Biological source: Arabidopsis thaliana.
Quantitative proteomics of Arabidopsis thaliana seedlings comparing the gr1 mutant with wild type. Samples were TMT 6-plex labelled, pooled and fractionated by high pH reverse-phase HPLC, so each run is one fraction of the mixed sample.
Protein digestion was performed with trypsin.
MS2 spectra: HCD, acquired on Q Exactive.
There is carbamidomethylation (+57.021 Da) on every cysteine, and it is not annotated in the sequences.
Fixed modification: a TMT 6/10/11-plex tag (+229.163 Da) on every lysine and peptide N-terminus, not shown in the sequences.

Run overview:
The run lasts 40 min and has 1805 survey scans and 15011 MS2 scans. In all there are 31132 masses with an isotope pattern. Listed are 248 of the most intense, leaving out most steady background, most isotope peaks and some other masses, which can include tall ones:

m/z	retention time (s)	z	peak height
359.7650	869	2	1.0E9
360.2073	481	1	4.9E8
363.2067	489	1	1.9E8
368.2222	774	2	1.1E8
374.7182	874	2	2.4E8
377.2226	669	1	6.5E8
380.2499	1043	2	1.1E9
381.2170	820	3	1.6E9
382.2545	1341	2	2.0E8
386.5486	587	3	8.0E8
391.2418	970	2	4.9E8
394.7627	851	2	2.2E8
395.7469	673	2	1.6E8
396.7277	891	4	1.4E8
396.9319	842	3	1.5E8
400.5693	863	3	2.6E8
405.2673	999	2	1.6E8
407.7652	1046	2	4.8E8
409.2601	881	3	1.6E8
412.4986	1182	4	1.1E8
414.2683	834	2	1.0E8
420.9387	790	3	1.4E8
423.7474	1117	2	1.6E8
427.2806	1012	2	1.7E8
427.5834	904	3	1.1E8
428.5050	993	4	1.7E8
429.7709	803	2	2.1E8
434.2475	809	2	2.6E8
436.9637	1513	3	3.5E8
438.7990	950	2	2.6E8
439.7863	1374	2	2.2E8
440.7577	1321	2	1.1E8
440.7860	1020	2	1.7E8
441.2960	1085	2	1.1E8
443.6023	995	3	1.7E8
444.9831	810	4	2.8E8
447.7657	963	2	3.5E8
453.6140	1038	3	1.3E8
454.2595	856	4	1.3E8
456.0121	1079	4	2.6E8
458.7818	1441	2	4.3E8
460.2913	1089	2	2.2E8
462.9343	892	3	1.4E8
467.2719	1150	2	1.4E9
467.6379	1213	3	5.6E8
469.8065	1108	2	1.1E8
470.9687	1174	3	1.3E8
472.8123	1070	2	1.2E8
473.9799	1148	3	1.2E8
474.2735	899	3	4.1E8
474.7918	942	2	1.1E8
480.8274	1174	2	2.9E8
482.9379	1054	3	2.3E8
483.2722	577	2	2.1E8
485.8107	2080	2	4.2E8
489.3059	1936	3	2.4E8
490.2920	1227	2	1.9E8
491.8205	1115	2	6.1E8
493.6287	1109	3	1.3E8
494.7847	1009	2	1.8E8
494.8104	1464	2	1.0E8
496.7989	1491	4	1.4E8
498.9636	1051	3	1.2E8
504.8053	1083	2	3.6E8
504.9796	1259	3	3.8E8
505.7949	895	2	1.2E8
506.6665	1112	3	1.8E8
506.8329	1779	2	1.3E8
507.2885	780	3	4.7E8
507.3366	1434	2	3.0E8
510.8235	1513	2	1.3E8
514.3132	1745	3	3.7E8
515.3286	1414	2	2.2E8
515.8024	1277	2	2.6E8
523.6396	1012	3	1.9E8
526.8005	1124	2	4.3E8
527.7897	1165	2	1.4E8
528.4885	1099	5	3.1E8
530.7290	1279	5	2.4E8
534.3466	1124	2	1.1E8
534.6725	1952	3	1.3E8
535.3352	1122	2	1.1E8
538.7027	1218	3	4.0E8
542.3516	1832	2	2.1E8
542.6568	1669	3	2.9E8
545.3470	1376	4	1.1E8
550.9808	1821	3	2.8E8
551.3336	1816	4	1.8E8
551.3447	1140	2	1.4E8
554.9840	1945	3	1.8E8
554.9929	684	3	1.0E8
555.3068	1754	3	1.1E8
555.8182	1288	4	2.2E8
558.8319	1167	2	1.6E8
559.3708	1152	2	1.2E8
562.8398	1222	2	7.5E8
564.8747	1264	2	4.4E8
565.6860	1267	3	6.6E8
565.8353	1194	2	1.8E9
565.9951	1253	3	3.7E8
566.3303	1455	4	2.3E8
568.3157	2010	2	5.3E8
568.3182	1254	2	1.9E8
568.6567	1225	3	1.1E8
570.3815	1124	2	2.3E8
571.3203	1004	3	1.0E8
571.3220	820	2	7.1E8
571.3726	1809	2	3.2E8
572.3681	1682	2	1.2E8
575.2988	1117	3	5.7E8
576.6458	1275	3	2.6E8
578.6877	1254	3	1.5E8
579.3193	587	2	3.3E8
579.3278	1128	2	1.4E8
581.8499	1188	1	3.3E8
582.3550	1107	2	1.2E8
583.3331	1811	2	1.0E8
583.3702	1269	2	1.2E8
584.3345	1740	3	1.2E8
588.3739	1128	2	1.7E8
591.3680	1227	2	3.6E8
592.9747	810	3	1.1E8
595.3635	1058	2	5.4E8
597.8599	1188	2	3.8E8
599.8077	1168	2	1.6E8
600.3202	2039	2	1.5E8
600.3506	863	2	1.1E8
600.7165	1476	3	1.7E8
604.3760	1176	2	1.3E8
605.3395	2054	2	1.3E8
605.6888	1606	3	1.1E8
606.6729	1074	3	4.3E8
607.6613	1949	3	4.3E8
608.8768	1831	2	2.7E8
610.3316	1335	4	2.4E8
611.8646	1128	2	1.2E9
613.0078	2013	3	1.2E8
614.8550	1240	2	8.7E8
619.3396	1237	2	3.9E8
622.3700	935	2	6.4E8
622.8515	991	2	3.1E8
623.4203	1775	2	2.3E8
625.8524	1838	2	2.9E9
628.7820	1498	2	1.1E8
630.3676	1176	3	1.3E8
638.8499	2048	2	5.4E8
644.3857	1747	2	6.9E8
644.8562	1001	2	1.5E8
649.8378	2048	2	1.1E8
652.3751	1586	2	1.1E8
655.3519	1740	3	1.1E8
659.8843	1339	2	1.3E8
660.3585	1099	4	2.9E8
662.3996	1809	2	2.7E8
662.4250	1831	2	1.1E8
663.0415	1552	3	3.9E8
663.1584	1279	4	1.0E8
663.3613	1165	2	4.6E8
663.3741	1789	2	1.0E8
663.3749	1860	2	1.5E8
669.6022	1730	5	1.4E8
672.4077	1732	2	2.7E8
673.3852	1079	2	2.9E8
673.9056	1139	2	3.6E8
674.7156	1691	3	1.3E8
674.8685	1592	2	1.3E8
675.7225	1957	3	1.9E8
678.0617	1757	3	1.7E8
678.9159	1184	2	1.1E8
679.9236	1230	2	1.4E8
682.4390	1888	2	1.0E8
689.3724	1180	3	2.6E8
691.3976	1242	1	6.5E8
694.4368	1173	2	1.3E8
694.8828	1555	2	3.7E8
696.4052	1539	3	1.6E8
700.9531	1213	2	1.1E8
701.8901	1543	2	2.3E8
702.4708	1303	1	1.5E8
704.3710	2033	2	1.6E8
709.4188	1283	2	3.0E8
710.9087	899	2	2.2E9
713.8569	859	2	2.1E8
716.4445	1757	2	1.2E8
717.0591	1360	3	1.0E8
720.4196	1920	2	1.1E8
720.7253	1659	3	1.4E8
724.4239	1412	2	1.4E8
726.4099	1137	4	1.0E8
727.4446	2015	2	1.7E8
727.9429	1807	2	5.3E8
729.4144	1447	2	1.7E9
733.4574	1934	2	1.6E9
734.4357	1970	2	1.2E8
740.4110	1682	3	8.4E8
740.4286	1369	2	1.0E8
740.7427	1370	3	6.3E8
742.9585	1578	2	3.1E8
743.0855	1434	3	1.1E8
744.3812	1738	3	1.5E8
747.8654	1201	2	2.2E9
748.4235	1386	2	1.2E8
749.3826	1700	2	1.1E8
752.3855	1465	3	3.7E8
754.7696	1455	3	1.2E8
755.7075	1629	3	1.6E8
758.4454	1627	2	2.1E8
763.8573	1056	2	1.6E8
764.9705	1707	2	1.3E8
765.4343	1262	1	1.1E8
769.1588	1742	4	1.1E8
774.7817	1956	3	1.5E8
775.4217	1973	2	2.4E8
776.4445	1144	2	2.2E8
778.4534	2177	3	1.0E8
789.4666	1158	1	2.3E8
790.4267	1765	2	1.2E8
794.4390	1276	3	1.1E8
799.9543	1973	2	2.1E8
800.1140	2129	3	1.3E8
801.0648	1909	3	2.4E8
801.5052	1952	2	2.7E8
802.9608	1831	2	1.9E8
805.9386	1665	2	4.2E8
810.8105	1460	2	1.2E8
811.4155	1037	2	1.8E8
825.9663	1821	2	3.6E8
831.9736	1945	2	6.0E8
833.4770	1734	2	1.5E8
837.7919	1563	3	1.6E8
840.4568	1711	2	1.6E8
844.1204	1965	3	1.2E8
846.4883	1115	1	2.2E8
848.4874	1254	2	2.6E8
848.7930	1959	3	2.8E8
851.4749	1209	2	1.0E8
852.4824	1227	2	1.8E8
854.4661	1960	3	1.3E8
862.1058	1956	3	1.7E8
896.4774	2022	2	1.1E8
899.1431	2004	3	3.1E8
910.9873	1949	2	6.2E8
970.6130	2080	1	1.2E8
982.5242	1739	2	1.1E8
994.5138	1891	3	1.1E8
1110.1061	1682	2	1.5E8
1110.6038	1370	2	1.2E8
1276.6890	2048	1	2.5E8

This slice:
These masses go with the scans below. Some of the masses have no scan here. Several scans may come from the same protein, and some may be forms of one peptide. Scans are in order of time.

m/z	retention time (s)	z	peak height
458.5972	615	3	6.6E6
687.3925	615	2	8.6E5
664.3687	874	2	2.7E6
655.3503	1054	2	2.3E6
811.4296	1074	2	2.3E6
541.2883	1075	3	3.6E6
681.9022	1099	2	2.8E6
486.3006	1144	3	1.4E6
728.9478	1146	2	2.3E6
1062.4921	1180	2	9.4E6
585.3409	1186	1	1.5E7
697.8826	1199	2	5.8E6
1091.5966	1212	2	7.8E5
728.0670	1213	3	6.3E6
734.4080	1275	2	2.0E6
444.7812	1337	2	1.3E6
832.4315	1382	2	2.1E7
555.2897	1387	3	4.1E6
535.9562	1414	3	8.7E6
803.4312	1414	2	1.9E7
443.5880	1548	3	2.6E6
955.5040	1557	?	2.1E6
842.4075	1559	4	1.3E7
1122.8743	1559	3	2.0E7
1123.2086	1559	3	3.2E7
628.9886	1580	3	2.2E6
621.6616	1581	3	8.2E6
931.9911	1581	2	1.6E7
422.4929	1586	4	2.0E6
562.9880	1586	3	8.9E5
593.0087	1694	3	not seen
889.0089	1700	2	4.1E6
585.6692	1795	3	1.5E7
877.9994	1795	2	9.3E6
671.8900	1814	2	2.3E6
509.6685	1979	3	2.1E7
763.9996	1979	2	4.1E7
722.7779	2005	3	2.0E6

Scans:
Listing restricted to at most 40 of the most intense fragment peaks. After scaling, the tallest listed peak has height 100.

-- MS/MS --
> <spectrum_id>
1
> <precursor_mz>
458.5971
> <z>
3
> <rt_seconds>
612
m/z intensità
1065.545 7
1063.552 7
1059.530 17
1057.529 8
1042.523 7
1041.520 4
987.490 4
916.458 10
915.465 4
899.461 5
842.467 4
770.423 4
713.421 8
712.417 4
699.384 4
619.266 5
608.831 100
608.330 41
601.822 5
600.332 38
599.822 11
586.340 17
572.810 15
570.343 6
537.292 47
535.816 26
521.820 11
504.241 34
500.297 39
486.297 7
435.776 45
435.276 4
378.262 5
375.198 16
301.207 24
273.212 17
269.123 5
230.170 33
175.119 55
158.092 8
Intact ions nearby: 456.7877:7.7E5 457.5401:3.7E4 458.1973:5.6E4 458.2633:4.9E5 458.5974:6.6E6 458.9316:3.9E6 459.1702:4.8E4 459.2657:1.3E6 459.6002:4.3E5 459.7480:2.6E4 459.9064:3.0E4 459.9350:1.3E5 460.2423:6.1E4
Fragment matches: y1-NH3 158.092, y1 175.119, whole tag 230.170, a1 273.212, b1 301.207, y3 375.198, b3 2+ 378.262, b4 2+ 435.776, b5 2+ 500.297, y4 504.241, b6 2+ 535.816, y7 2+ 537.292, int(PKD) 570.343, b7 2+ 600.332, y5 619.266, int(PKDE) 699.384, int(PKDEA) 770.423, int(PKDEAE) 899.461
Sequence: APKDEAER (confidence 99%)
From: CBBY-like protein (CBBY, Q94K71)

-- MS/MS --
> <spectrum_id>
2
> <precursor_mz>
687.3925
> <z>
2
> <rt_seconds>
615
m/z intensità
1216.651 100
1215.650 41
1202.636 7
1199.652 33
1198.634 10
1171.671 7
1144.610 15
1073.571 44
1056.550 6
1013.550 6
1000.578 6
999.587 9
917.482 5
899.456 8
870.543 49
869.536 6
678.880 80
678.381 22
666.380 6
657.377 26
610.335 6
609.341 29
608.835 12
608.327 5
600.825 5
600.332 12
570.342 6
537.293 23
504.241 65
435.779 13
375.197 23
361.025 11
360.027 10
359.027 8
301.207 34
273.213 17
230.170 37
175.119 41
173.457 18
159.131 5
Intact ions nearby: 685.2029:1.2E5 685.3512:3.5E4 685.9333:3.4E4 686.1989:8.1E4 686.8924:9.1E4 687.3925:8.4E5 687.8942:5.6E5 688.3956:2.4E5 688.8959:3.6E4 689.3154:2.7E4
The same neutral mass as scan 1, at another charge and at about the same time. The peaks in common include scan 1's b1, b4 2+, b7 2+, y1, y3, y4 and y7 2+.
Fragment matches: y1 175.119, whole tag 230.170, a1 273.213, b1 301.207, y3 375.197, b4 2+ 435.779, y4 504.241, y7 2+ 537.293, int(PKD) 570.342, b7 2+ 600.332, parent-H2O 2+ 678.381, parent-NH3 2+ 678.880, b4 870.543, b5 999.587, y7-NH3 1056.550, y7 1073.571, a7 1171.671, b7 1199.652
Sequence: APKDEAER (confidence 90%)
From: CBBY-like protein (CBBY, Q94K71)

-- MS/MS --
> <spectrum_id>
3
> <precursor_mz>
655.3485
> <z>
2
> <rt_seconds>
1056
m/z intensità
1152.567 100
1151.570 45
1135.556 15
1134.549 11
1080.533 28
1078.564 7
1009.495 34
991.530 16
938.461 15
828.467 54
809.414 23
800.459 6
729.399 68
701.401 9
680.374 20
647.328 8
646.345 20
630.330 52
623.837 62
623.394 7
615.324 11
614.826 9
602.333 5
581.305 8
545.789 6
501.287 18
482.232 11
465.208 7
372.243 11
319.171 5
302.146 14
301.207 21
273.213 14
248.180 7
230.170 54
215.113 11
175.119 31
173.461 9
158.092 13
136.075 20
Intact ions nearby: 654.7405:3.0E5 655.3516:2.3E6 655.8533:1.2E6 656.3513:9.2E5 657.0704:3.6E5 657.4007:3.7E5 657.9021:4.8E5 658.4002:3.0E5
Fragment matches: Y immonium 136.075, y1-NH3 158.092, y1 175.119, y2-NH3 215.113, whole tag 230.170, a1 273.213, b1 301.207, y3-NH3 302.146, y3 319.171, b2 372.243, y4-NH3 465.208, y4 482.232, b3 501.287, y5 581.305, a4 602.333, b4 630.330, parent-H2O 2+ 646.345, y6 680.374, a5 701.401, b5 729.399, y7 809.414, b6 828.467, y8 938.461, b7 991.530, y9 1009.495, b8 1078.564
Sequence: AAEEVVYSGR (confidence 99%)
From: ATP-dependent zinc metalloprotease FTSH 9, chloroplastic (FTSH9, Q9FIM2) (or a close relative)

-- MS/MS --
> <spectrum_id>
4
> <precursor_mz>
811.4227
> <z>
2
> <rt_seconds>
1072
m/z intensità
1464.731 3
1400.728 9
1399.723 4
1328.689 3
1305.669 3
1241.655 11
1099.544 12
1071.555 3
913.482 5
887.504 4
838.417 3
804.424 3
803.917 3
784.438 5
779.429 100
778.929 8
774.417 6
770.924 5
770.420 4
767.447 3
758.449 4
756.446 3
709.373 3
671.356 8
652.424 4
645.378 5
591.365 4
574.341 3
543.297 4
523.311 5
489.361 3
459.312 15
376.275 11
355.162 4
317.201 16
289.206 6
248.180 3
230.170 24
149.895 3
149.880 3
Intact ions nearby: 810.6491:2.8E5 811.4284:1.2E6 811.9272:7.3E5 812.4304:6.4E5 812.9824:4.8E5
Fragment matches: whole tag 230.170, a1 289.206, b1 317.201, int(PEQ) 355.162, y1 376.275, y2-CH4SO 459.312, y2 523.311, b3 543.297, y3-CH4SO 574.341, y4-CH4SO 645.378, b4 671.356, y4 709.373, a5 756.446, y5-CH4SO 774.417, parent-CH4SO 2+ 779.429, b5 784.438, y5 838.417, y6-CH4SO 887.504, b6 913.482, a8 1071.555, b8 1099.544, y9-CH4SO 1241.655
Sequence: SPEQIEADM(ox)K (confidence 90%)
From: ATP-dependent Clp protease proteolytic subunit-related protein 4, chloroplastic (CLPR4, Q8LB10)

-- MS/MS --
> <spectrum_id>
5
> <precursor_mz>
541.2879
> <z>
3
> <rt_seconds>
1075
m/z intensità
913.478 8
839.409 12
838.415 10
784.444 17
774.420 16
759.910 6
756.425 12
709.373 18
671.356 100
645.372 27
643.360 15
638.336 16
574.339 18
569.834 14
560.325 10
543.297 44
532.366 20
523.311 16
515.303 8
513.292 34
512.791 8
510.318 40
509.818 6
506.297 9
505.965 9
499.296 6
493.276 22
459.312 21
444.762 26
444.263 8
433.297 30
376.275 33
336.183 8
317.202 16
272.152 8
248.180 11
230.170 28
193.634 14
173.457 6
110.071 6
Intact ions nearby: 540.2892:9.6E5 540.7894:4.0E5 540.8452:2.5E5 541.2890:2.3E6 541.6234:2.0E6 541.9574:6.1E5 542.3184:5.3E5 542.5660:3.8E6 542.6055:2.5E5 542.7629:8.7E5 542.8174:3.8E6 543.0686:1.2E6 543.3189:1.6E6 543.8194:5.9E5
Same neutral mass as scan 4, in a different charge state and at about the same time. Recurring here: that scan's b3, b4, b5, b6, y1, y2, y4 and y5.
Fragment matches: whole tag 230.170, b1 317.202, y1 376.275, y2-CH4SO 459.312, a3 515.303, y2 523.311, b3 543.297, y3-CH4SO 574.339, y3 638.336, a4 643.360, y4-CH4SO 645.372, b4 671.356, y4 709.373, y5-CH4SO 774.420, b5 784.444, y5 838.415, b6 913.478
Sequence: SPEQIEADM(ox)K (confidence 99%)
From: ATP-dependent Clp protease proteolytic subunit-related protein 4, chloroplastic (CLPR4, Q8LB10)

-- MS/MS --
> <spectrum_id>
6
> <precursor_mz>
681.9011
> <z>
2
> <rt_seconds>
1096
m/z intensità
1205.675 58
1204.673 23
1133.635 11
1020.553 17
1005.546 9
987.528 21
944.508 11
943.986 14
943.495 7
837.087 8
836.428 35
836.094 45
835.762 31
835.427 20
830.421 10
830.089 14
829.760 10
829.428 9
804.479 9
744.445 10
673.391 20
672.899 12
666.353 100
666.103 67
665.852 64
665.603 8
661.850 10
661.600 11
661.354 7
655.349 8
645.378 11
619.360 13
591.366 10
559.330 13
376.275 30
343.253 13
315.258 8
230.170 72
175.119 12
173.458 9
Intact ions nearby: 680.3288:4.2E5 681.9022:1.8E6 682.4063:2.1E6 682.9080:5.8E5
Fragment matches: whole tag 230.170, a1 315.258, b1 343.253, y1 376.275, y4 619.360, b5 645.378, parent-H2O 2+ 672.899, parent-NH3 2+ 673.391, b6 744.445, b9 987.528, y9 1020.553
Sequence: LGSGTVGADK (confidence 90%)
From: Inosine-5'-monophosphate dehydrogenase 2 (At1g16350, Q9SA34)

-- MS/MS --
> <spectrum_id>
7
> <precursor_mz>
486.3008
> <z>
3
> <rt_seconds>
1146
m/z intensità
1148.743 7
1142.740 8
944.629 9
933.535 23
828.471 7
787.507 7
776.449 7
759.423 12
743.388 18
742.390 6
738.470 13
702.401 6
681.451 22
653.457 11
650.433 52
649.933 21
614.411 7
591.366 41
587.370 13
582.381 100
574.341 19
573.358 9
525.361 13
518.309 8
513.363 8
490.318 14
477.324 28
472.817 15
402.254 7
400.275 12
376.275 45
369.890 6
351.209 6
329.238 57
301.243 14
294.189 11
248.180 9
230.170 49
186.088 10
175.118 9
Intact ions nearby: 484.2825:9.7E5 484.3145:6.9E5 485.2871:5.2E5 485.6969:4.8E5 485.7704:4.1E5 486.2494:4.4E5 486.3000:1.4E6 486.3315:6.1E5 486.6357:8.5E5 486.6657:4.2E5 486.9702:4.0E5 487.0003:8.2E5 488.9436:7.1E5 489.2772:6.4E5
Fragment matches: int(GQ) 186.088, whole tag 230.170, a1 301.243, b1 329.238, y4-H2O 2+ 351.209, y1 376.275, y2 477.324, b3 525.361, y3-H2O 573.358, y3-NH3 574.341, b4 582.381, y3 591.366, a5 653.457, b5 681.451, y4-NH3 702.401, b6 738.470, y5-NH3 759.423, y5 776.449
Sequence: VPVGVGQNTK (confidence 99%)
From: Glucose-1-phosphate adenylyltransferase large subunit 2, chloroplastic (APL2, P55230)

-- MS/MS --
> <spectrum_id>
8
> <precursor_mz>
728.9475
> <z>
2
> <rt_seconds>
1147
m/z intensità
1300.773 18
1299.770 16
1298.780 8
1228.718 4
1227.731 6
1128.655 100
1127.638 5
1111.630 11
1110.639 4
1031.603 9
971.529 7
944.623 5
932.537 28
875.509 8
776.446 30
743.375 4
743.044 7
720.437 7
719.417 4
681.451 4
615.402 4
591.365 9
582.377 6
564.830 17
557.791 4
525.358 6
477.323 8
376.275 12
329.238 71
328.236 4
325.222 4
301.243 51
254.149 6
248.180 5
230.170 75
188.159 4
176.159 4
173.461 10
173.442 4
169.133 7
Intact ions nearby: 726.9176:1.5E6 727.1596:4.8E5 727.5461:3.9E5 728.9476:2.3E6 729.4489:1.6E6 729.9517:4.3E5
Same neutral mass as scan 7, in a different charge state and at about the same time. The peaks in common include scan 7's b1, b3, b4, b5, y1, y2, y3 and y5.
Fragment matches: whole tag 230.170, int(PVG) 254.149, a1 301.243, b1 329.238, y1 376.275, y2 477.323, b3 525.358, y9 2+ 564.830, b4 582.377, y3 591.365, b5 681.451, y4 719.417, parent-NH3 2+ 720.437, y5 776.446, y6 875.509, y7 932.537, y8 1031.603, y9-H2O 1110.639, y9-NH3 1111.630, y9 1128.655
Sequence: VPVGVGQNTK (confidence 99%)
From: Glucose-1-phosphate adenylyltransferase large subunit 2, chloroplastic (APL2, P55230)

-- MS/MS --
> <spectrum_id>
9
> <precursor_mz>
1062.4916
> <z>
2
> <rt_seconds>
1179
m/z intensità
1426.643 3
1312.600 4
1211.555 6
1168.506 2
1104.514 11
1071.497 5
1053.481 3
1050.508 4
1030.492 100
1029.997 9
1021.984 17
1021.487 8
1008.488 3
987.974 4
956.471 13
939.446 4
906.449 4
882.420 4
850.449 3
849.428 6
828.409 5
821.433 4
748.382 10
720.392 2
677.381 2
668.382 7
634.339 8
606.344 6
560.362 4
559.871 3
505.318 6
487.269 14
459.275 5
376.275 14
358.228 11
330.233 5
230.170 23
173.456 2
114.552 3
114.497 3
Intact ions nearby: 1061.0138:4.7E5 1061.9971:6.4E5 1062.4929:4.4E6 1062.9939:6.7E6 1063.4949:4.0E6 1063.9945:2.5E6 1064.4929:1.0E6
Fragment matches: whole tag 230.170, a1 330.233, b1 358.228, y1 376.275, a2 459.275, b2 487.269, y2 505.318, a3 606.344, b3 634.339, y3 668.382, a4 720.392, b4 748.382, a5 821.433, y4 828.409, b5 849.428, b6 906.449, y5-NH3 939.446, y5 956.471, parent-CH4SO 2+ 1030.492, b7 1053.481, y6 1071.497, b8-CH4SO 1104.514, b8 1168.506, y8-CH4SO 1211.555, y9-CH4SO 1312.600, y10-CH4SO 1426.643
Sequence: QEFNTGM(ox)DQCYEK (confidence 99%)
From: Inactive GDSL esterase/lipase-like protein 23 (GLL23, Q8W4H8)

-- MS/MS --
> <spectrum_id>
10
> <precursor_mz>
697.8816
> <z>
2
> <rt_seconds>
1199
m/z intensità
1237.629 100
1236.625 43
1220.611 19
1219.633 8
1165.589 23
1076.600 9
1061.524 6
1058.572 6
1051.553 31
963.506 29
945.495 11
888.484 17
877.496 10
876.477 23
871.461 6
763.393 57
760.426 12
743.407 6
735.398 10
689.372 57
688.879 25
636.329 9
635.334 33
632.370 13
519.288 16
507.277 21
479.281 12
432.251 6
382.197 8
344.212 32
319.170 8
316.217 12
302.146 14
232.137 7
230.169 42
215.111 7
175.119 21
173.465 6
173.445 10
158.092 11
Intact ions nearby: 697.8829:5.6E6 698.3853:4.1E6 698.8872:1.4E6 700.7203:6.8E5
Fragment matches: y1-NH3 158.092, y1 175.119, y2-NH3 215.111, whole tag 230.169, y2 232.137, y3-NH3 302.146, a1 316.217, y3 319.170, b1 344.212, y4 432.251, a2 479.281, b2 507.277, y5 519.288, y6 632.370, b3 635.334, parent-H2O 2+ 688.879, parent-NH3 2+ 689.372, a4 735.398, y7-NH3 743.407, y7 760.426, b4 763.393, y8-NH3 871.461, b5 876.477, y8 888.484, b6-H2O 945.495, b6 963.506, y9 1051.553, b7-H2O 1058.572, b7 1076.600
Sequence: NYQQISLSGR (confidence 99%)
From: Uncharacterized oxidoreductase At4g09670 (At4g09670, Q9SZ83)

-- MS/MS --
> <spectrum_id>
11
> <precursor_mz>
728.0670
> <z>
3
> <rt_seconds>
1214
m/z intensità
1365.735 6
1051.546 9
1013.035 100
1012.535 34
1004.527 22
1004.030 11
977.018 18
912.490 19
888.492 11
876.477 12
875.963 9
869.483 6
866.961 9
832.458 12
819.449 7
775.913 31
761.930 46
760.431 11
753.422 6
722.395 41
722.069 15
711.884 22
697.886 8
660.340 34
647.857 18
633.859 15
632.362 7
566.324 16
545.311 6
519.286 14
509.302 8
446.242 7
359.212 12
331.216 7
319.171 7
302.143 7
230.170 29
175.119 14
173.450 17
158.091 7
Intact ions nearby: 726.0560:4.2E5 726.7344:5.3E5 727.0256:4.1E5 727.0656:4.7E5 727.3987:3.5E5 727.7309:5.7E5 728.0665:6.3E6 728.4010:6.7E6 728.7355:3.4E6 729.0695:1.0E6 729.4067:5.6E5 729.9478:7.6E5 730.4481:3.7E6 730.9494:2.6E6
Against scan 10, the neutral mass is about 787.43 Da heavier. Recurring here: scan 10's y1, y3, y5, y6, y7, y8 and y9.
Fragment matches: y1-NH3 158.091, y1 175.119, whole tag 230.170, y3-NH3 302.143, y3 319.171, a1 331.216, b1 359.212, b2 446.242, b5 2+ 509.302, y5 519.286, b3 545.311, b6 2+ 566.324, y6 632.362, b7 2+ 647.857, b4 660.340, b8 2+ 711.884, parent-H2O 3+ 722.069, parent-NH3 3+ 722.395, y11-NH3 2+ 753.422, y7 760.431, y11 2+ 761.930, b9 2+ 775.913, y12 2+ 819.449, b10 2+ 832.458, b11-H2O 2+ 866.961, b11 2+ 875.963, y8 888.492, y14 2+ 912.490, b14 2+ 1004.527, y9 1051.546
Sequence: ESVDKNYQQISLSGR (confidence 99%)
From: Uncharacterized oxidoreductase At4g09670 (At4g09670, Q9SZ83)

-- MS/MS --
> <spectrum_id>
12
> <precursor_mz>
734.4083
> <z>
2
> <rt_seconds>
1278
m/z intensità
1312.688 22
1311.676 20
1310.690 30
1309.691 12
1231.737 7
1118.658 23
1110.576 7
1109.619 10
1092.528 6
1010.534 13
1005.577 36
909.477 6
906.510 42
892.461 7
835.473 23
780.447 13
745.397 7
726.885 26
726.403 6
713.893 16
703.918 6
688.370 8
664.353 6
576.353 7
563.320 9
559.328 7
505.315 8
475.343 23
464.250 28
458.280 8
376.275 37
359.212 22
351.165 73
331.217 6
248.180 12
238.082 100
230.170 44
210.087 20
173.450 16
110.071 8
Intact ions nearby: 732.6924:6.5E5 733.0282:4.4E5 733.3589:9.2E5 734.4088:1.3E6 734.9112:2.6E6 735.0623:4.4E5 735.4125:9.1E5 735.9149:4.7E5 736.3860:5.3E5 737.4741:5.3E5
Fragment matches: whole tag 230.170, a1 331.217, b1 359.212, y1 376.275, b2 458.280, y2 505.315, b3 559.328, y3 576.353, b4 688.370, b5 745.397, y5 780.447, b6 892.461, y6 909.477, y7 1010.534, b8 1092.528
Sequence: EVTEGFAEK (confidence 99%)
From: Peroxisomal OPC-8:0-CoA ligase 1 (4CLL5, Q84P21)

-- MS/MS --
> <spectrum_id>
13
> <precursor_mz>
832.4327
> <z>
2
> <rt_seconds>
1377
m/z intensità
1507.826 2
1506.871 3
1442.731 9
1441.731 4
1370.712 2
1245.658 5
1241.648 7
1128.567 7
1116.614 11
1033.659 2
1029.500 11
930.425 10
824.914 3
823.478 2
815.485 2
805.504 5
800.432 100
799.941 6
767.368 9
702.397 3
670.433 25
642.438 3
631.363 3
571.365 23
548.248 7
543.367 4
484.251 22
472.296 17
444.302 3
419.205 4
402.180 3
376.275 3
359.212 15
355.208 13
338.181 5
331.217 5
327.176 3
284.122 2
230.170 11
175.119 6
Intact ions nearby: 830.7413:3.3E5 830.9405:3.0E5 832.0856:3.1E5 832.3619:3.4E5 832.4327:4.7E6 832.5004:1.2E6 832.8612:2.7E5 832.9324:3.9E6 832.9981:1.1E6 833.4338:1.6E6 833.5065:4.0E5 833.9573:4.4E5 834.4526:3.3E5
Fragment matches: y1 175.119, whole tag 230.170, int(PAD) 284.122, a1 331.217, y3-CH4SO 355.208, b1 359.212, y3-NH3 402.180, y3 419.205, a2 444.302, b2 472.296, y4-CH4SO 484.251, a3 543.367, y4 548.248, b3 571.365, a4 642.438, b4 670.433, y7-CH4SO 767.368, parent-CH4SO 2+ 800.432, b5-H2O 815.485, y8-CH4SO 930.425, y9-CH4SO 1029.500, b8 1116.614, y10-CH4SO 1128.567, y11-CH4SO 1241.648, b9 1245.658
Sequence: ELVVYPADEPM(ox)R (confidence 99%)
From: Inactive GDSL esterase/lipase-like protein 23 (GLL23, Q8W4H8)

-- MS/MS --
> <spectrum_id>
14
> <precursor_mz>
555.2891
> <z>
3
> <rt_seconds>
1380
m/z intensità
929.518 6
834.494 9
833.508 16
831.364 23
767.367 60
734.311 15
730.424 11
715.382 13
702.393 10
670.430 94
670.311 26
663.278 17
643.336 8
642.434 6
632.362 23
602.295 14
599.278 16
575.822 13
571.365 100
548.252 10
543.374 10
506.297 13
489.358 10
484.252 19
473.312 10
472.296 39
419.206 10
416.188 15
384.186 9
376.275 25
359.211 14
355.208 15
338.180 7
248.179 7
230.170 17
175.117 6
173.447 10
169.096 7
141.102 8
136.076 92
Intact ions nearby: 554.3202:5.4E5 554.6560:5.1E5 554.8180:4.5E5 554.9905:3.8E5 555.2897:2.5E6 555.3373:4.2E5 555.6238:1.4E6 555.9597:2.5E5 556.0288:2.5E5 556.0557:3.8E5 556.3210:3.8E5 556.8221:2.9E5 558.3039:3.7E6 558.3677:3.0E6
The same neutral mass as scan 13, in a different charge state and at about the same time. Recurring here: scan 13's b1, b2, b3, b4, y1, y3 and y4.
Fragment matches: Y immonium 136.076, int(PA-CO) 141.102, int(PA) 169.096, y1 175.117, whole tag 230.170, y3-CH4SO 355.208, b1 359.211, y7-CH4SO 2+ 384.186, y7 2+ 416.188, y3 419.206, b2 472.296, y4-CH4SO 484.252, a3 543.374, y4 548.252, b3 571.365, y5-CH4SO 599.278, a4 642.434, y5 663.278, y6-CH4SO 670.311, b4 670.430, y6 734.311, y7-CH4SO 767.367, y7 831.364, b5 833.508
Sequence: ELVVYPADEPM(ox)R (confidence 99%)
From: Inactive GDSL esterase/lipase-like protein 23 (GLL23, Q8W4H8)

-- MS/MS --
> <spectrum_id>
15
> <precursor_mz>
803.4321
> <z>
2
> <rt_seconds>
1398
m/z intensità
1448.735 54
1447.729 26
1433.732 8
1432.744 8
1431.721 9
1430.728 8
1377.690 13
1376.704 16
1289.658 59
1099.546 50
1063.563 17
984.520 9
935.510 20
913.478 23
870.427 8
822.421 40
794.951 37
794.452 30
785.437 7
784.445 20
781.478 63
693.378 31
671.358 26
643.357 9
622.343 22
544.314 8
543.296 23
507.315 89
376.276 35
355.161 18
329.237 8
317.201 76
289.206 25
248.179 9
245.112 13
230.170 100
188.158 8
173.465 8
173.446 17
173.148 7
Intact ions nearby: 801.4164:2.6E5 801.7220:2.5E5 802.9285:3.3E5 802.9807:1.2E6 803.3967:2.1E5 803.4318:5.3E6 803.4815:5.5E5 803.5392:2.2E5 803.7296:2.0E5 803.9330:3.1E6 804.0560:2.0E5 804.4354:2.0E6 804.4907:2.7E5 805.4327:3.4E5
Relative to scan 4, this peptide measures about 15.98 Da lighter. The peaks in common include scan 4's b1, b3, b4, b5, b6, b8 and y1. Moved by the same mass: scan 4's y4 to 693.378, y5 to 822.421.
Fragment matches: whole tag 230.170, a1 289.206, b1 317.201, int(PEQ) 355.161, y1 376.276, y2 507.315, b3 543.296, y3 622.343, a4 643.357, b4 671.358, y4 693.378, b5 784.445, y5 822.421, b6 913.478, y6 935.510, b7 984.520, y7 1063.563, b8 1099.546, y9 1289.658
Sequence: SPEQIEADMK (confidence 99%)
From: ATP-dependent Clp protease proteolytic subunit-related protein 4, chloroplastic (CLPR4, Q8LB10)

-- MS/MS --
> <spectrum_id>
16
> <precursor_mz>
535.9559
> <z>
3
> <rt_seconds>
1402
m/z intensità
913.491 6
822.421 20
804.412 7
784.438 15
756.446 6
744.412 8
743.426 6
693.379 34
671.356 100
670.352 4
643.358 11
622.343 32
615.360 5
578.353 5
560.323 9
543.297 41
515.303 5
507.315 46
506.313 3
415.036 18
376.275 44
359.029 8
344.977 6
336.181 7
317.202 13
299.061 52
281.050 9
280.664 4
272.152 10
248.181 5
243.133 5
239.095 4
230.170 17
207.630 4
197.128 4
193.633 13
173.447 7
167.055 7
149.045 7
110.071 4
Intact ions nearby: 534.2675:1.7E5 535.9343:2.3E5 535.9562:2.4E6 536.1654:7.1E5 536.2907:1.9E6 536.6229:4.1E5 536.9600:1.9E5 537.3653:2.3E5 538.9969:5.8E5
Same neutral mass as scan 15, in a different charge state and at about the same time. The peaks in common include that scan's b3, b4, b5, y1, y2, y3, y4 and y5.
Fragment matches: whole tag 230.170, int(IE) 243.133, b1 317.202, y1 376.275, y2 507.315, a3 515.303, b3 543.297, y3 622.343, a4 643.358, b4 671.356, y4 693.379, a5 756.446, b5 784.438, y5-H2O 804.412, y5 822.421
Sequence: SPEQIEADMK (confidence 99%)
From: ATP-dependent Clp protease proteolytic subunit-related protein 4, chloroplastic (CLPR4, Q8LB10)

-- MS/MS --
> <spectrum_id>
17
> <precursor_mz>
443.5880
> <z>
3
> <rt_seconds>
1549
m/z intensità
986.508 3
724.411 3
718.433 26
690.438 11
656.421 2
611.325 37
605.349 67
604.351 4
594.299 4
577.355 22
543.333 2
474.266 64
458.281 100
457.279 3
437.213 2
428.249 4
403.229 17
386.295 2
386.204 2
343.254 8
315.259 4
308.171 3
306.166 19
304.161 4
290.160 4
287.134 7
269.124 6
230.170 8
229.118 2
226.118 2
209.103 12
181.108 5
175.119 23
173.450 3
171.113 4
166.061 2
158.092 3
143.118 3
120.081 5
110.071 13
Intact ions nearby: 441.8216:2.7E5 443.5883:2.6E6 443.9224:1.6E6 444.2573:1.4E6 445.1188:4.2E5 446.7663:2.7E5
Fragment matches: H immonium 110.071, F immonium 120.081, int(AV-CO) 143.118, y1-NH3 158.092, int(AV) 171.113, y1 175.119, int(HA-CO) 181.108, int(HA) 209.103, int(VE) 229.118, whole tag 230.170, y2-NH3 287.134, y2 304.161, y5 2+ 306.166, int(HAV) 308.171, a1 315.259, b1 343.254, y3-NH3 386.204, y3 403.229, b5 2+ 428.249, int(HAVE) 437.213, b2 458.281, y4 474.266, a3 577.355, y5-NH3 594.299, b3 605.349, y5 611.325, a4 690.438, b4 718.433, y6 724.411, y8 986.508
Sequence: IDFIHAVER (confidence 99%)
From: ATP-dependent zinc metalloprotease FTSH 9, chloroplastic (FTSH9, Q9FIM2)

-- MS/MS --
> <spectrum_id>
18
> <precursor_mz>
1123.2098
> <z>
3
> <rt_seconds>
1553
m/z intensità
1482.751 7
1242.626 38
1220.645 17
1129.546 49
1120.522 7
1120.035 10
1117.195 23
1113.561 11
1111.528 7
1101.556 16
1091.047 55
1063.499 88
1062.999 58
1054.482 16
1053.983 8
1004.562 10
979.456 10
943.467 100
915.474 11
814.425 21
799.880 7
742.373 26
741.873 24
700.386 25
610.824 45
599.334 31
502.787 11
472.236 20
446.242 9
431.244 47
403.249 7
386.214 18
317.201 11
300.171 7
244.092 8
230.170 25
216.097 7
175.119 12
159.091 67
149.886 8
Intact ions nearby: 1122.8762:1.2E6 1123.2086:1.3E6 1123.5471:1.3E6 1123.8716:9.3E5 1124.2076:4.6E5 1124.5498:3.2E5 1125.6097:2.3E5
Fragment matches: W immonium 159.091, y1 175.119, int(TN) 216.097, whole tag 230.170, int(NE) 244.092, int(WI) 300.171, b1 317.201, y3 386.214, a2 403.249, b2 431.244, y7 2+ 502.787, b4 599.334, y9 2+ 610.824, b5 700.386, y11 2+ 741.873, y11 2+ isotope 742.373, b6 814.425, a7 915.474, b7 943.467, y24 3+ 979.456, y7 1004.562, y17-H2O 2+ 1053.983, y17-NH3 2+ 1054.482, y17 2+ 1062.999, y17 2+ isotope 1063.499, a8 1101.556, b8-H2O 1111.528, parent-NH3 3+ 1117.195, b8 1129.546, y9 1220.645, b9 1242.626
Sequence: SNPATNEWIPATEEDFDSESSSKPNR selected as M+1 (confidence 99%)
From: hypothetical protein (At4g37300, A0A7G2F438)

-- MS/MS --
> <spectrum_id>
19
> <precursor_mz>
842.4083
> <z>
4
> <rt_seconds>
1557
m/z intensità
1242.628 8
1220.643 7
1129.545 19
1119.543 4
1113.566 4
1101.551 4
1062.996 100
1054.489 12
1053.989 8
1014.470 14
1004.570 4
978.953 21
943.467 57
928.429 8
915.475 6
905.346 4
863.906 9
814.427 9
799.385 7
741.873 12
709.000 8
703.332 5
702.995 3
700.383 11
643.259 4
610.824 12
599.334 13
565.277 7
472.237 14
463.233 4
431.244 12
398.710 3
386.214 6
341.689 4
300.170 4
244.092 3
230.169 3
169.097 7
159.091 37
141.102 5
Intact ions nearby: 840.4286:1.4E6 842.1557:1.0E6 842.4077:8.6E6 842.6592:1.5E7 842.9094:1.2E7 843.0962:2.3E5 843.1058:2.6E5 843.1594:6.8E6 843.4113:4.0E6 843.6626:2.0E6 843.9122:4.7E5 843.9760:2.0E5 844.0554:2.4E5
Fragment matches: int(PA-CO) 141.102, W immonium 159.091, int(PA) 169.097, whole tag 230.169, int(NE) 244.092, int(WI) 300.170, y3 386.214, b2 431.244, b4 599.334, y9 2+ 610.824, int(PATEED) 643.259, b5 700.383, y17 3+ 709.000, y11 2+ 741.873, y12 2+ 799.385, b6 814.427, y13 2+ 863.906, a7 915.475, y14 2+ 928.429, b7 943.467, y15 2+ 978.953, y7 1004.570, y16 2+ 1014.470, y17-H2O 2+ 1053.989, y17-NH3 2+ 1054.489, y17 2+ 1062.996, a8 1101.551, y18 2+ 1119.543, b8 1129.545, y9 1220.643, b9 1242.628
Sequence: SNPATNEWIPATEEDFDSESSSKPNR (confidence 99%)
From: hypothetical protein (At4g37300, A0A7G2F438)

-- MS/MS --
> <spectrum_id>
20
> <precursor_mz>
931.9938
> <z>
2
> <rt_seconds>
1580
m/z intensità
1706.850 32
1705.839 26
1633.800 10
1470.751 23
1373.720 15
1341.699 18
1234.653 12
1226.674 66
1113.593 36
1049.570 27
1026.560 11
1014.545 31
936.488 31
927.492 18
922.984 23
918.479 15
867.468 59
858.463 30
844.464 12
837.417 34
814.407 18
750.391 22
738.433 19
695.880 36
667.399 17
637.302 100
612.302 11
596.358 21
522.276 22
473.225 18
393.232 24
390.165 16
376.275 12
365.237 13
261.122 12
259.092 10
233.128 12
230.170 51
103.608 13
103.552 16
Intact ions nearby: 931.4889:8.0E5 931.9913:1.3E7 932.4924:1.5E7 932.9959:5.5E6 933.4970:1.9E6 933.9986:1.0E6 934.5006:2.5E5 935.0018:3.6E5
Fragment matches: whole tag 230.170, y2-H2O 259.092, a1 365.237, b1 393.232, y4 473.225, b2 522.276, y5-NH3 612.302, b3 637.302, b10 2+ 695.880, b4 750.391, y7 814.407, b5 837.417, b13 2+ 858.463, b6-H2O 918.479, parent-H2O 2+ 922.984, y8 927.492, b6 936.488, y9 1026.560, b7 1049.570, y10 1113.593, y11 1226.674, b9 1234.653, y12 1341.699, b10-NH3 1373.720, y13 1470.751
Sequence: YEDISVLGQRPVEE (confidence 90%)
From: Cytochrome b-c1 complex subunit 9, mitochondrial (QCR9, Q9LXJ2)

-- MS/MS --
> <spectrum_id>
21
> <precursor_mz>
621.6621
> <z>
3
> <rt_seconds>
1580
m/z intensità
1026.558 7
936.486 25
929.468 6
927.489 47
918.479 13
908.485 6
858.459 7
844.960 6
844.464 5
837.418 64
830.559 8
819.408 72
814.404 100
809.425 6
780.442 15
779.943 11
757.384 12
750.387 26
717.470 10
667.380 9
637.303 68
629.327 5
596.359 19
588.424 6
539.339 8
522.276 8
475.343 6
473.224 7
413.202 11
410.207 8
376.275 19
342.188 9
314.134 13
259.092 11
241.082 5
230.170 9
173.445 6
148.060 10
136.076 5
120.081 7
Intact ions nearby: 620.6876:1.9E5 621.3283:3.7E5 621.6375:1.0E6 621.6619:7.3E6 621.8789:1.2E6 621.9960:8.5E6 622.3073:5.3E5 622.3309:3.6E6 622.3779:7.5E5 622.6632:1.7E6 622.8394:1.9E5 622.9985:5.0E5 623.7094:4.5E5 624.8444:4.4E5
The same neutral mass as scan 20, in a different charge state and at about the same time. Shared peaks include scan 20's b4, b5, b6, b13 2+, y4, y7, y8 and y9.
Fragment matches: Y immonium 136.076, y1 148.060, whole tag 230.170, y2-H2O 259.092, int(GQR) 342.188, y4 473.224, b2 522.276, y5 629.327, b3 637.303, b4 750.387, y6 757.384, a5 809.425, y7 814.404, b5-H2O 819.408, b5 837.418, b13 2+ 858.459, a6 908.485, b6-H2O 918.479, y8 927.489, b6 936.486, y9 1026.558
Sequence: YEDISVLGQRPVEE (confidence 99%)
From: Cytochrome b-c1 complex subunit 9, mitochondrial (QCR9, Q9LXJ2)

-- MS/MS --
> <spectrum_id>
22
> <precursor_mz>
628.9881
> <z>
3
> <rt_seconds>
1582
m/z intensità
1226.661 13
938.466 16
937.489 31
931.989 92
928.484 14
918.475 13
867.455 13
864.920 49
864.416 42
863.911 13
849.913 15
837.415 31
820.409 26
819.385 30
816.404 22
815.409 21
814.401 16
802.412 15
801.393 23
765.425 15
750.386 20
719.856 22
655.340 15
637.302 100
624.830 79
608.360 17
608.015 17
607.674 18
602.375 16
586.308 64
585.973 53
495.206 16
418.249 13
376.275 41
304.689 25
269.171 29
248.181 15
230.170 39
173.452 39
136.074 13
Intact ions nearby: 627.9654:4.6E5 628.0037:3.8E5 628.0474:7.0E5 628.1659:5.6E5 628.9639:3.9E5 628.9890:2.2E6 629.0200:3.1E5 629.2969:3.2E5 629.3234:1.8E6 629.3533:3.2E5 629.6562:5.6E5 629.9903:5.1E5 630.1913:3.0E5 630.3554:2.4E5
Fragment matches: no assignments
Sequence: none found

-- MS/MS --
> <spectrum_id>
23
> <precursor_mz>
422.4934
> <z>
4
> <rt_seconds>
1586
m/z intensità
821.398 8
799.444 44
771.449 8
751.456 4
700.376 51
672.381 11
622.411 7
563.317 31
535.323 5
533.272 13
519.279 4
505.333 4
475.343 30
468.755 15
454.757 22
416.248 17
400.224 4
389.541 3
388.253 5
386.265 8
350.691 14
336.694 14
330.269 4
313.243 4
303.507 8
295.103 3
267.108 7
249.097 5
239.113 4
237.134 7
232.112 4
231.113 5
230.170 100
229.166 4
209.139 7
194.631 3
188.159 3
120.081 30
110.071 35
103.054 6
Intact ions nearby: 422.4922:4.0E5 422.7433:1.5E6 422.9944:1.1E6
Fragment matches: H immonium 110.071, F immonium 120.081, int(HV-CO) 209.139, whole tag 230.170, int(HV) 237.134, int(HE-CO) 239.113, int(HE-H2O) 249.097, int(HE) 267.108, b3 2+ 350.691, a1 388.253, b4 2+ 400.224, b1 416.248, b5 2+ 468.755, y2 475.343, int(FK) 505.333, b6 2+ 533.272, a2 535.323, b2 563.317, y3 622.411, a3 672.381, b3 700.376, y4 751.456, a4 771.449, b4 799.444
Sequence: WFHVHEFKV (confidence 99%)
From: Prolyl 4-hydroxylase 5 (P4H5, Q24JN5)

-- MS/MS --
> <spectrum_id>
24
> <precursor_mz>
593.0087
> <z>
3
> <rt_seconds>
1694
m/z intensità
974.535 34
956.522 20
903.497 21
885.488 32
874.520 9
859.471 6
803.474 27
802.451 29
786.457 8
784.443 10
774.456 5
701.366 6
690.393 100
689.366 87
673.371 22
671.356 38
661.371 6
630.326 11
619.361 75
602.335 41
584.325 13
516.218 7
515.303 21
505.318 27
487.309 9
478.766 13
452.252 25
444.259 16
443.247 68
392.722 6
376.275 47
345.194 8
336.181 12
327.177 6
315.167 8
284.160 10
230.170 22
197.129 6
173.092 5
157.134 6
Fragment matches: int(TA) 173.092, whole tag 230.170, b1 345.194, y1 376.275, a3 487.309, y2 505.318, b3 515.303, b4-H2O 584.325, b4 602.335, y3 619.361, a5 661.371, b5-H2O 671.356, y4-NH3 673.371, b5 689.366, y4 690.393, a6 774.456, b6-H2O 784.443, y5-NH3 786.457, b6 802.451, y5 803.474, y6 874.520, b7-H2O 885.488, b7 903.497, b8-H2O 956.522, b8 974.535
Sequence: DVASSITAIANEK (confidence 99%)
From: Eukaryotic translation initiation factor 3 subunit J (AN1_LOCUS23888, A0A654G5P2)

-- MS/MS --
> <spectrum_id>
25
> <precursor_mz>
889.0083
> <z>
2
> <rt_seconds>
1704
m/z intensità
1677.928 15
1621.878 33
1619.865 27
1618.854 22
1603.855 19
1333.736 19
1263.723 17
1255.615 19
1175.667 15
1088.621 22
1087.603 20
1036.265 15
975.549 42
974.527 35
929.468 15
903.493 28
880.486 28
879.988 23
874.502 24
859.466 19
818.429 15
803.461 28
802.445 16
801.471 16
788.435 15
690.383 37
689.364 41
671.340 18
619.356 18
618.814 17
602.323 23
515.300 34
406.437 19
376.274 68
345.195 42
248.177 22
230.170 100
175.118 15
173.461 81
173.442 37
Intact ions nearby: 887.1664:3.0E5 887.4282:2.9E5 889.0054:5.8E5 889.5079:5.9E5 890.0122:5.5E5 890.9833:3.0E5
The same neutral mass as scan 24, at another charge and at about the same time. Shared peaks include that scan's b6, b7, b8, y1, y3, y4, y5 and y6.
Fragment matches: whole tag 230.170, b1 345.195, y1 376.274, b3 515.300, b4 602.323, y3 619.356, b5-H2O 671.340, b5 689.364, y4 690.383, b6 802.445, y5 803.461, y6 874.502, parent-H2O 2+ 879.988, parent-NH3 2+ 880.486, b7 903.493, b8 974.527, y7 975.549, b9 1087.603, y8 1088.621, y9 1175.667, y11 1333.736
Sequence: DVASSITAIANEK (confidence 99%)
From: Eukaryotic translation initiation factor 3 subunit J (AN1_LOCUS23888, A0A654G5P2)

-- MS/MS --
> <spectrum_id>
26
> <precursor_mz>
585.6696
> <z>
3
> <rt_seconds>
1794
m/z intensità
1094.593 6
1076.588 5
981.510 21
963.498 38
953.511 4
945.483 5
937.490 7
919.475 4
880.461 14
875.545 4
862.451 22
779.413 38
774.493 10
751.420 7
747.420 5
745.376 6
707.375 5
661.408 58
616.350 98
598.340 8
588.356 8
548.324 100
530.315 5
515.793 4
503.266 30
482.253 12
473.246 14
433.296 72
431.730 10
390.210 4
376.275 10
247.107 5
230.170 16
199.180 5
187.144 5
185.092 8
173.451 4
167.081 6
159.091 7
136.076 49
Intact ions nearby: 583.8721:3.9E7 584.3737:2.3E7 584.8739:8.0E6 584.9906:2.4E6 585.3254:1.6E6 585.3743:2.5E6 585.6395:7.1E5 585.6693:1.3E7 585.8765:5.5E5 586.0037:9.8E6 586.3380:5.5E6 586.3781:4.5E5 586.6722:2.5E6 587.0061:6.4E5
Fragment matches: Y immonium 136.076, whole tag 230.170, y1 376.275, y2 433.296, b3 503.266, y3-H2O 530.315, y3 548.324, a4 588.356, b4-H2O 598.340, b4 616.350, y4 661.408, a5 751.420, y5 774.493, b5 779.413, b6-H2O 862.451, y6 875.545, b6 880.461, a7 953.511, b7-H2O 963.498, b7 981.510, b8-H2O 1076.588, b8 1094.593
Sequence: GSELYTTLIDGK (confidence 99%)
From: Peptidyl-prolyl cis-trans isomerase CYP37, chloroplastic (CYP37, P82869)

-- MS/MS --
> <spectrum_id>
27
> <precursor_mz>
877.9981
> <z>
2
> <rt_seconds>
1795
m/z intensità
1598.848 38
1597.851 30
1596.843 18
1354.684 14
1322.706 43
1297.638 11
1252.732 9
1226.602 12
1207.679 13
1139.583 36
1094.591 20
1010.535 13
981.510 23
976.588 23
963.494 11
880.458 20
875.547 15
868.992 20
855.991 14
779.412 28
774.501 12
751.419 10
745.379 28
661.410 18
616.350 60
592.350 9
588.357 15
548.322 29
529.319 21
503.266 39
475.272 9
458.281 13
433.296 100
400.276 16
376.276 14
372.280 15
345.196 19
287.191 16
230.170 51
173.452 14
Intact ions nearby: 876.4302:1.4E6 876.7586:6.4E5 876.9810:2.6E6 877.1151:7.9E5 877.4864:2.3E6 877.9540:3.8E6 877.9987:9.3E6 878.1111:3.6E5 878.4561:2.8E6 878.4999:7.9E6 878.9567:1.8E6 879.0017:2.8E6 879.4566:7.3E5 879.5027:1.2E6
The same neutral mass as scan 26, in a different charge state and at about the same time. The peaks in common include that scan's b7, b8, y1, y2, y3, y4, y5 and y6.
Fragment matches: whole tag 230.170, b1 287.191, y1 376.276, y2 433.296, a3 475.272, b3 503.266, y3 548.322, a4 588.357, b4 616.350, y4 661.410, a5 751.419, y5 774.501, b5 779.412, parent-H2O 2+ 868.992, y6 875.547, b6 880.458, b7-H2O 963.494, y7 976.588, b7 981.510, b8 1094.591, b9 1207.679, y9 1252.732, b10 1322.706
Sequence: GSELYTTLIDGK (confidence 99%)
From: Peptidyl-prolyl cis-trans isomerase CYP37, chloroplastic (CYP37, P82869)
Another precursor seems to contribute: DLASPPAEPWWTR (2+, m/z 877.96): b2 458.281, b3 529.319, y5 745.379, b8 1010.535, y10 1226.602, y11 1297.638

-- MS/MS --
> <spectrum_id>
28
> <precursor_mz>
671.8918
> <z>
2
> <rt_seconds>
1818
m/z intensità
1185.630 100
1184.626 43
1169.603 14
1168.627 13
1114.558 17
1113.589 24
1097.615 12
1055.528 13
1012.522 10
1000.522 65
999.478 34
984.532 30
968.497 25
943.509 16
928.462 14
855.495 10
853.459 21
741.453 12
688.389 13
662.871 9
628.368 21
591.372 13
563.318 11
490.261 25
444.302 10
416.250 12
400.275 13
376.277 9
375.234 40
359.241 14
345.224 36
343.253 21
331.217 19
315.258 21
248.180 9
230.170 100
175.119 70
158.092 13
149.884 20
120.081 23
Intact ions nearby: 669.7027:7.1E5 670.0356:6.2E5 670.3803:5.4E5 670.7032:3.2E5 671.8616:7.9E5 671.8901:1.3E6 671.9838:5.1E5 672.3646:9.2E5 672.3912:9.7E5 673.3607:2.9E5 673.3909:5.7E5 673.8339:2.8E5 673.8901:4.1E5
Fragment matches: y1-NH3 158.092, y1 175.119, whole tag 230.170, a1 315.258, b1 343.253, y3 359.241, b2 400.275, b4 628.368, b5 741.453, b6 855.495, y8 943.509, b7 984.532, y9 1000.522, b8 1097.615
Sequence: IGPMLNELAR (confidence 99%)
From: Inactive GDSL esterase/lipase-like protein 23 (GLL23, Q8W4H8)

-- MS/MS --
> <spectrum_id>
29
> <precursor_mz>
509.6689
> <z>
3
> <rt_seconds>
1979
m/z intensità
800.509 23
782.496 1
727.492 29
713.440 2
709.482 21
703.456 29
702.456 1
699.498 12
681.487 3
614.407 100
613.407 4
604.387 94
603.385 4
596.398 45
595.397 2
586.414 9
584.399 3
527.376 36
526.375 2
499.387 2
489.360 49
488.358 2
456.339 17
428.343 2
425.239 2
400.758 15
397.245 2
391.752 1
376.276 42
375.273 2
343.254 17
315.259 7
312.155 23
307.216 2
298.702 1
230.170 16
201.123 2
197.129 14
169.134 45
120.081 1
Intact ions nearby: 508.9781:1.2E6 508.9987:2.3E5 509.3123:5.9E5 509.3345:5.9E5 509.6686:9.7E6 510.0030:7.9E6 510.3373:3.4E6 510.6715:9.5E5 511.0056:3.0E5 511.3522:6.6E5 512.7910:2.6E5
Fragment matches: int(PV-CO) 169.134, int(PV) 197.129, int(SI) 201.123, whole tag 230.170, int(PVD) 312.155, a1 315.259, b1 343.254, y1 376.276, y5-H2O 2+ 391.752, int(SIPV) 397.245, y5 2+ 400.758, int(IPVD) 425.239, a2 428.343, b2 456.339, y2 489.360, b3 527.376, a4 586.414, b4-H2O 596.398, y3 604.387, b4 614.407, a5 699.498, y4 703.456, b5-H2O 709.482, b5 727.492, y5-H2O 782.496, y5 800.509
Sequence: ILASIPVDLK (confidence 99%)
From: Peptidyl-prolyl cis-trans isomerase CYP37, chloroplastic (CYP37, P82869)

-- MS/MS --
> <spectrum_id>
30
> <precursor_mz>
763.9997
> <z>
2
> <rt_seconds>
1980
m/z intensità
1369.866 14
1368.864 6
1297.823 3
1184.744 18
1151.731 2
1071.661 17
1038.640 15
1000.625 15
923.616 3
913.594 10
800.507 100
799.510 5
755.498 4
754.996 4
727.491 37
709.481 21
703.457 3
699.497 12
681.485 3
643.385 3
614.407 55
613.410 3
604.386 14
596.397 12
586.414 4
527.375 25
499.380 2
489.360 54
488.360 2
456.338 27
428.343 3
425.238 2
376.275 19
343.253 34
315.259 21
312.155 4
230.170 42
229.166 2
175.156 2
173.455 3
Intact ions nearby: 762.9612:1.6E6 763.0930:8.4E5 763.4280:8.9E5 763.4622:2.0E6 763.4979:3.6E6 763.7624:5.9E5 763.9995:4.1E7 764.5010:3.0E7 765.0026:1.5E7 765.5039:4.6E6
The same neutral mass as scan 29, at another charge and at about the same time. Shared peaks include that scan's b3, b4, b5, y1, y2, y3, y4 and y5.
Fragment matches: whole tag 230.170, int(PVD) 312.155, a1 315.259, b1 343.253, y1 376.275, int(IPVD) 425.238, a2 428.343, b2 456.338, y2 489.360, a3 499.380, b3 527.375, a4 586.414, b4-H2O 596.397, y3 604.386, b4 614.407, a5 699.497, y4 703.457, b5-H2O 709.481, b5 727.491, parent-H2O 2+ 754.996, parent-H2O 2+ isotope 755.498, y5 800.507, y6 913.594, b7 923.616, y7 1000.625, b8 1038.640, y8 1071.661, b9 1151.731, y9 1184.744
Sequence: ILASIPVDLK (confidence 99%)
From: Peptidyl-prolyl cis-trans isomerase CYP37, chloroplastic (CYP37, P82869)

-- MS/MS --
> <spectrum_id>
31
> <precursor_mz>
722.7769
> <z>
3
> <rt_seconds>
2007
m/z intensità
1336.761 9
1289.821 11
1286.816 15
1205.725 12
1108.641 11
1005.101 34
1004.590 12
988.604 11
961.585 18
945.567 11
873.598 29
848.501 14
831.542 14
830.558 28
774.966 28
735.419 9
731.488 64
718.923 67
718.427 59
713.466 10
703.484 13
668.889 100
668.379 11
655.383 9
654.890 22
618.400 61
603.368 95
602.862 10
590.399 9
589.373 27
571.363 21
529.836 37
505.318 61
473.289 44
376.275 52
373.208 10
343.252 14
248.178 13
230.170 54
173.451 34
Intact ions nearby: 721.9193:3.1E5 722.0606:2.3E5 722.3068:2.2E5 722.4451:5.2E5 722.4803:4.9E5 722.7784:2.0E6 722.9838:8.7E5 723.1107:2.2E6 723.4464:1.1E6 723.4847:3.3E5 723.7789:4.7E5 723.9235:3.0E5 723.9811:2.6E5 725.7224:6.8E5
Fragment matches: whole tag 230.170, y1 376.275, b4 2+ 473.289, y2 505.318, b5 2+ 529.836, y8-NH3 2+ 602.862, b6 2+ 603.368, y3 618.400, b7 2+ 668.889, y4-H2O 713.466, b8 2+ 718.427, b8 2+ isotope 718.923, y4 731.488, b9 2+ 774.966, y5 830.558, b4 945.567, y6 961.585, b6 1205.725, b7 1336.761
Sequence: QKTELFMVLIEK (confidence 99%)
From: CBBY-like protein (CBBY, Q94K71)

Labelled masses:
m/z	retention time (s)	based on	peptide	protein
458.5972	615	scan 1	APKDEAER	CBBY
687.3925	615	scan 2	APKDEAER	CBBY
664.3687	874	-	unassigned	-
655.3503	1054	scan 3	AAEEVVYSGR	FTSH9 (or a close relative)
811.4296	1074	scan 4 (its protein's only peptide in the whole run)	SPEQIEADM(ox)K	CLPR4 (rests on one peptide)
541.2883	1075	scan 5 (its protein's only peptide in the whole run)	SPEQIEADM(ox)K	CLPR4 (rests on one peptide)
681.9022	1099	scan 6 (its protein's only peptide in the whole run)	LGSGTVGADK	At1g16350 (rests on one peptide)
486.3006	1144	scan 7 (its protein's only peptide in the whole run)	VPVGVGQNTK	APL2 (rests on one peptide)
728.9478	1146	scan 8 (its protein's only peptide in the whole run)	VPVGVGQNTK	APL2 (rests on one peptide)
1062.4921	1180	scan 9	QEFNTGM(ox)DQCYEK	GLL23
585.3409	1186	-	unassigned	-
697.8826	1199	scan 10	NYQQISLSGR	At4g09670
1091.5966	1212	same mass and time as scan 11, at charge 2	ESVDKNYQQISLSGR	At4g09670
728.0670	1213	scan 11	ESVDKNYQQISLSGR	At4g09670
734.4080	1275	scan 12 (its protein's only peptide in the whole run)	EVTEGFAEK	4CLL5 (rests on one peptide)
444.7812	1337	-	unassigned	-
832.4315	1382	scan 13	ELVVYPADEPM(ox)R	GLL23
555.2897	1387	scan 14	ELVVYPADEPM(ox)R	GLL23
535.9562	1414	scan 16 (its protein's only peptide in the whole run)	SPEQIEADMK	CLPR4 (rests on one peptide)
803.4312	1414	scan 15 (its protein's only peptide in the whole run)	SPEQIEADMK	CLPR4 (rests on one peptide)
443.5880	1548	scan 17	IDFIHAVER	FTSH9
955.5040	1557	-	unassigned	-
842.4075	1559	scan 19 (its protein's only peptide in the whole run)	SNPATNEWIPATEEDFDSESSSKPNR	hypothetical protein (A0A7G2F438) (rests on one peptide)
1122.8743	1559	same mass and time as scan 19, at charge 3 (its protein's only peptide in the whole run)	SNPATNEWIPATEEDFDSESSSKPNR	hypothetical protein (A0A7G2F438) (rests on one peptide)
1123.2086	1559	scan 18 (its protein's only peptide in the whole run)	SNPATNEWIPATEEDFDSESSSKPNR selected as M+1	hypothetical protein (A0A7G2F438) (rests on one peptide)
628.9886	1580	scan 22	unassigned	-
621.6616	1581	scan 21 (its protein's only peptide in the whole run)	YEDISVLGQRPVEE	QCR9 (rests on one peptide)
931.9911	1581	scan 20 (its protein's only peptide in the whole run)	YEDISVLGQRPVEE	QCR9 (rests on one peptide)
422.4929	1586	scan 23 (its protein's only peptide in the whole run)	WFHVHEFKV	P4H5 (rests on one peptide)
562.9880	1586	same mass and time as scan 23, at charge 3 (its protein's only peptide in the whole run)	WFHVHEFKV	P4H5 (rests on one peptide)
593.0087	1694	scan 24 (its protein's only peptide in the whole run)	DVASSITAIANEK	Eukaryotic translation initiation factor 3 subunit J (A0A654G5P2) (rests on one peptide)
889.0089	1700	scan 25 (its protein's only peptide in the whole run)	DVASSITAIANEK	Eukaryotic translation initiation factor 3 subunit J (A0A654G5P2) (rests on one peptide)
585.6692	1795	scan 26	GSELYTTLIDGK	CYP37
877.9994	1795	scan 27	GSELYTTLIDGK	CYP37
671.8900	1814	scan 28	IGPMLNELAR	GLL23
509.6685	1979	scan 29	ILASIPVDLK	CYP37
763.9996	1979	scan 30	ILASIPVDLK	CYP37
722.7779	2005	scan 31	QKTELFMVLIEK	CBBY

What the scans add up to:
- Scans 1, 2 and 31: 2 peptides of CBBY-like protein (CBBY, Q94K71). These scans cover residues 143-150 and 160-171 of its 319 residues.
- Scans 3 and 17: 2 peptides of ATP-dependent zinc metalloprotease FTSH 9, chloroplastic (FTSH9, Q9FIM2). These scans cover residues 563-571 and 660-669 of its 806 residues. 1 of the peptides could also come from a close relative.
- Scans 9, 13, 14 and 28: 3 peptides of Inactive GDSL esterase/lipase-like protein 23 (GLL23, Q8W4H8). These scans cover residues 220-232, 244-253 and 353-364 of its 386 residues.
- Scans 10 and 11: 2 peptides of Uncharacterized oxidoreductase At4g09670 (At4g09670, Q9SZ83). These scans cover residues 348-362 of its 362 residues.
- Scans 26, 27, 29 and 30: 2 peptides of Peptidyl-prolyl cis-trans isomerase CYP37, chloroplastic (CYP37, P82869). These scans cover residues 184-193 and 196-207 of its 466 residues.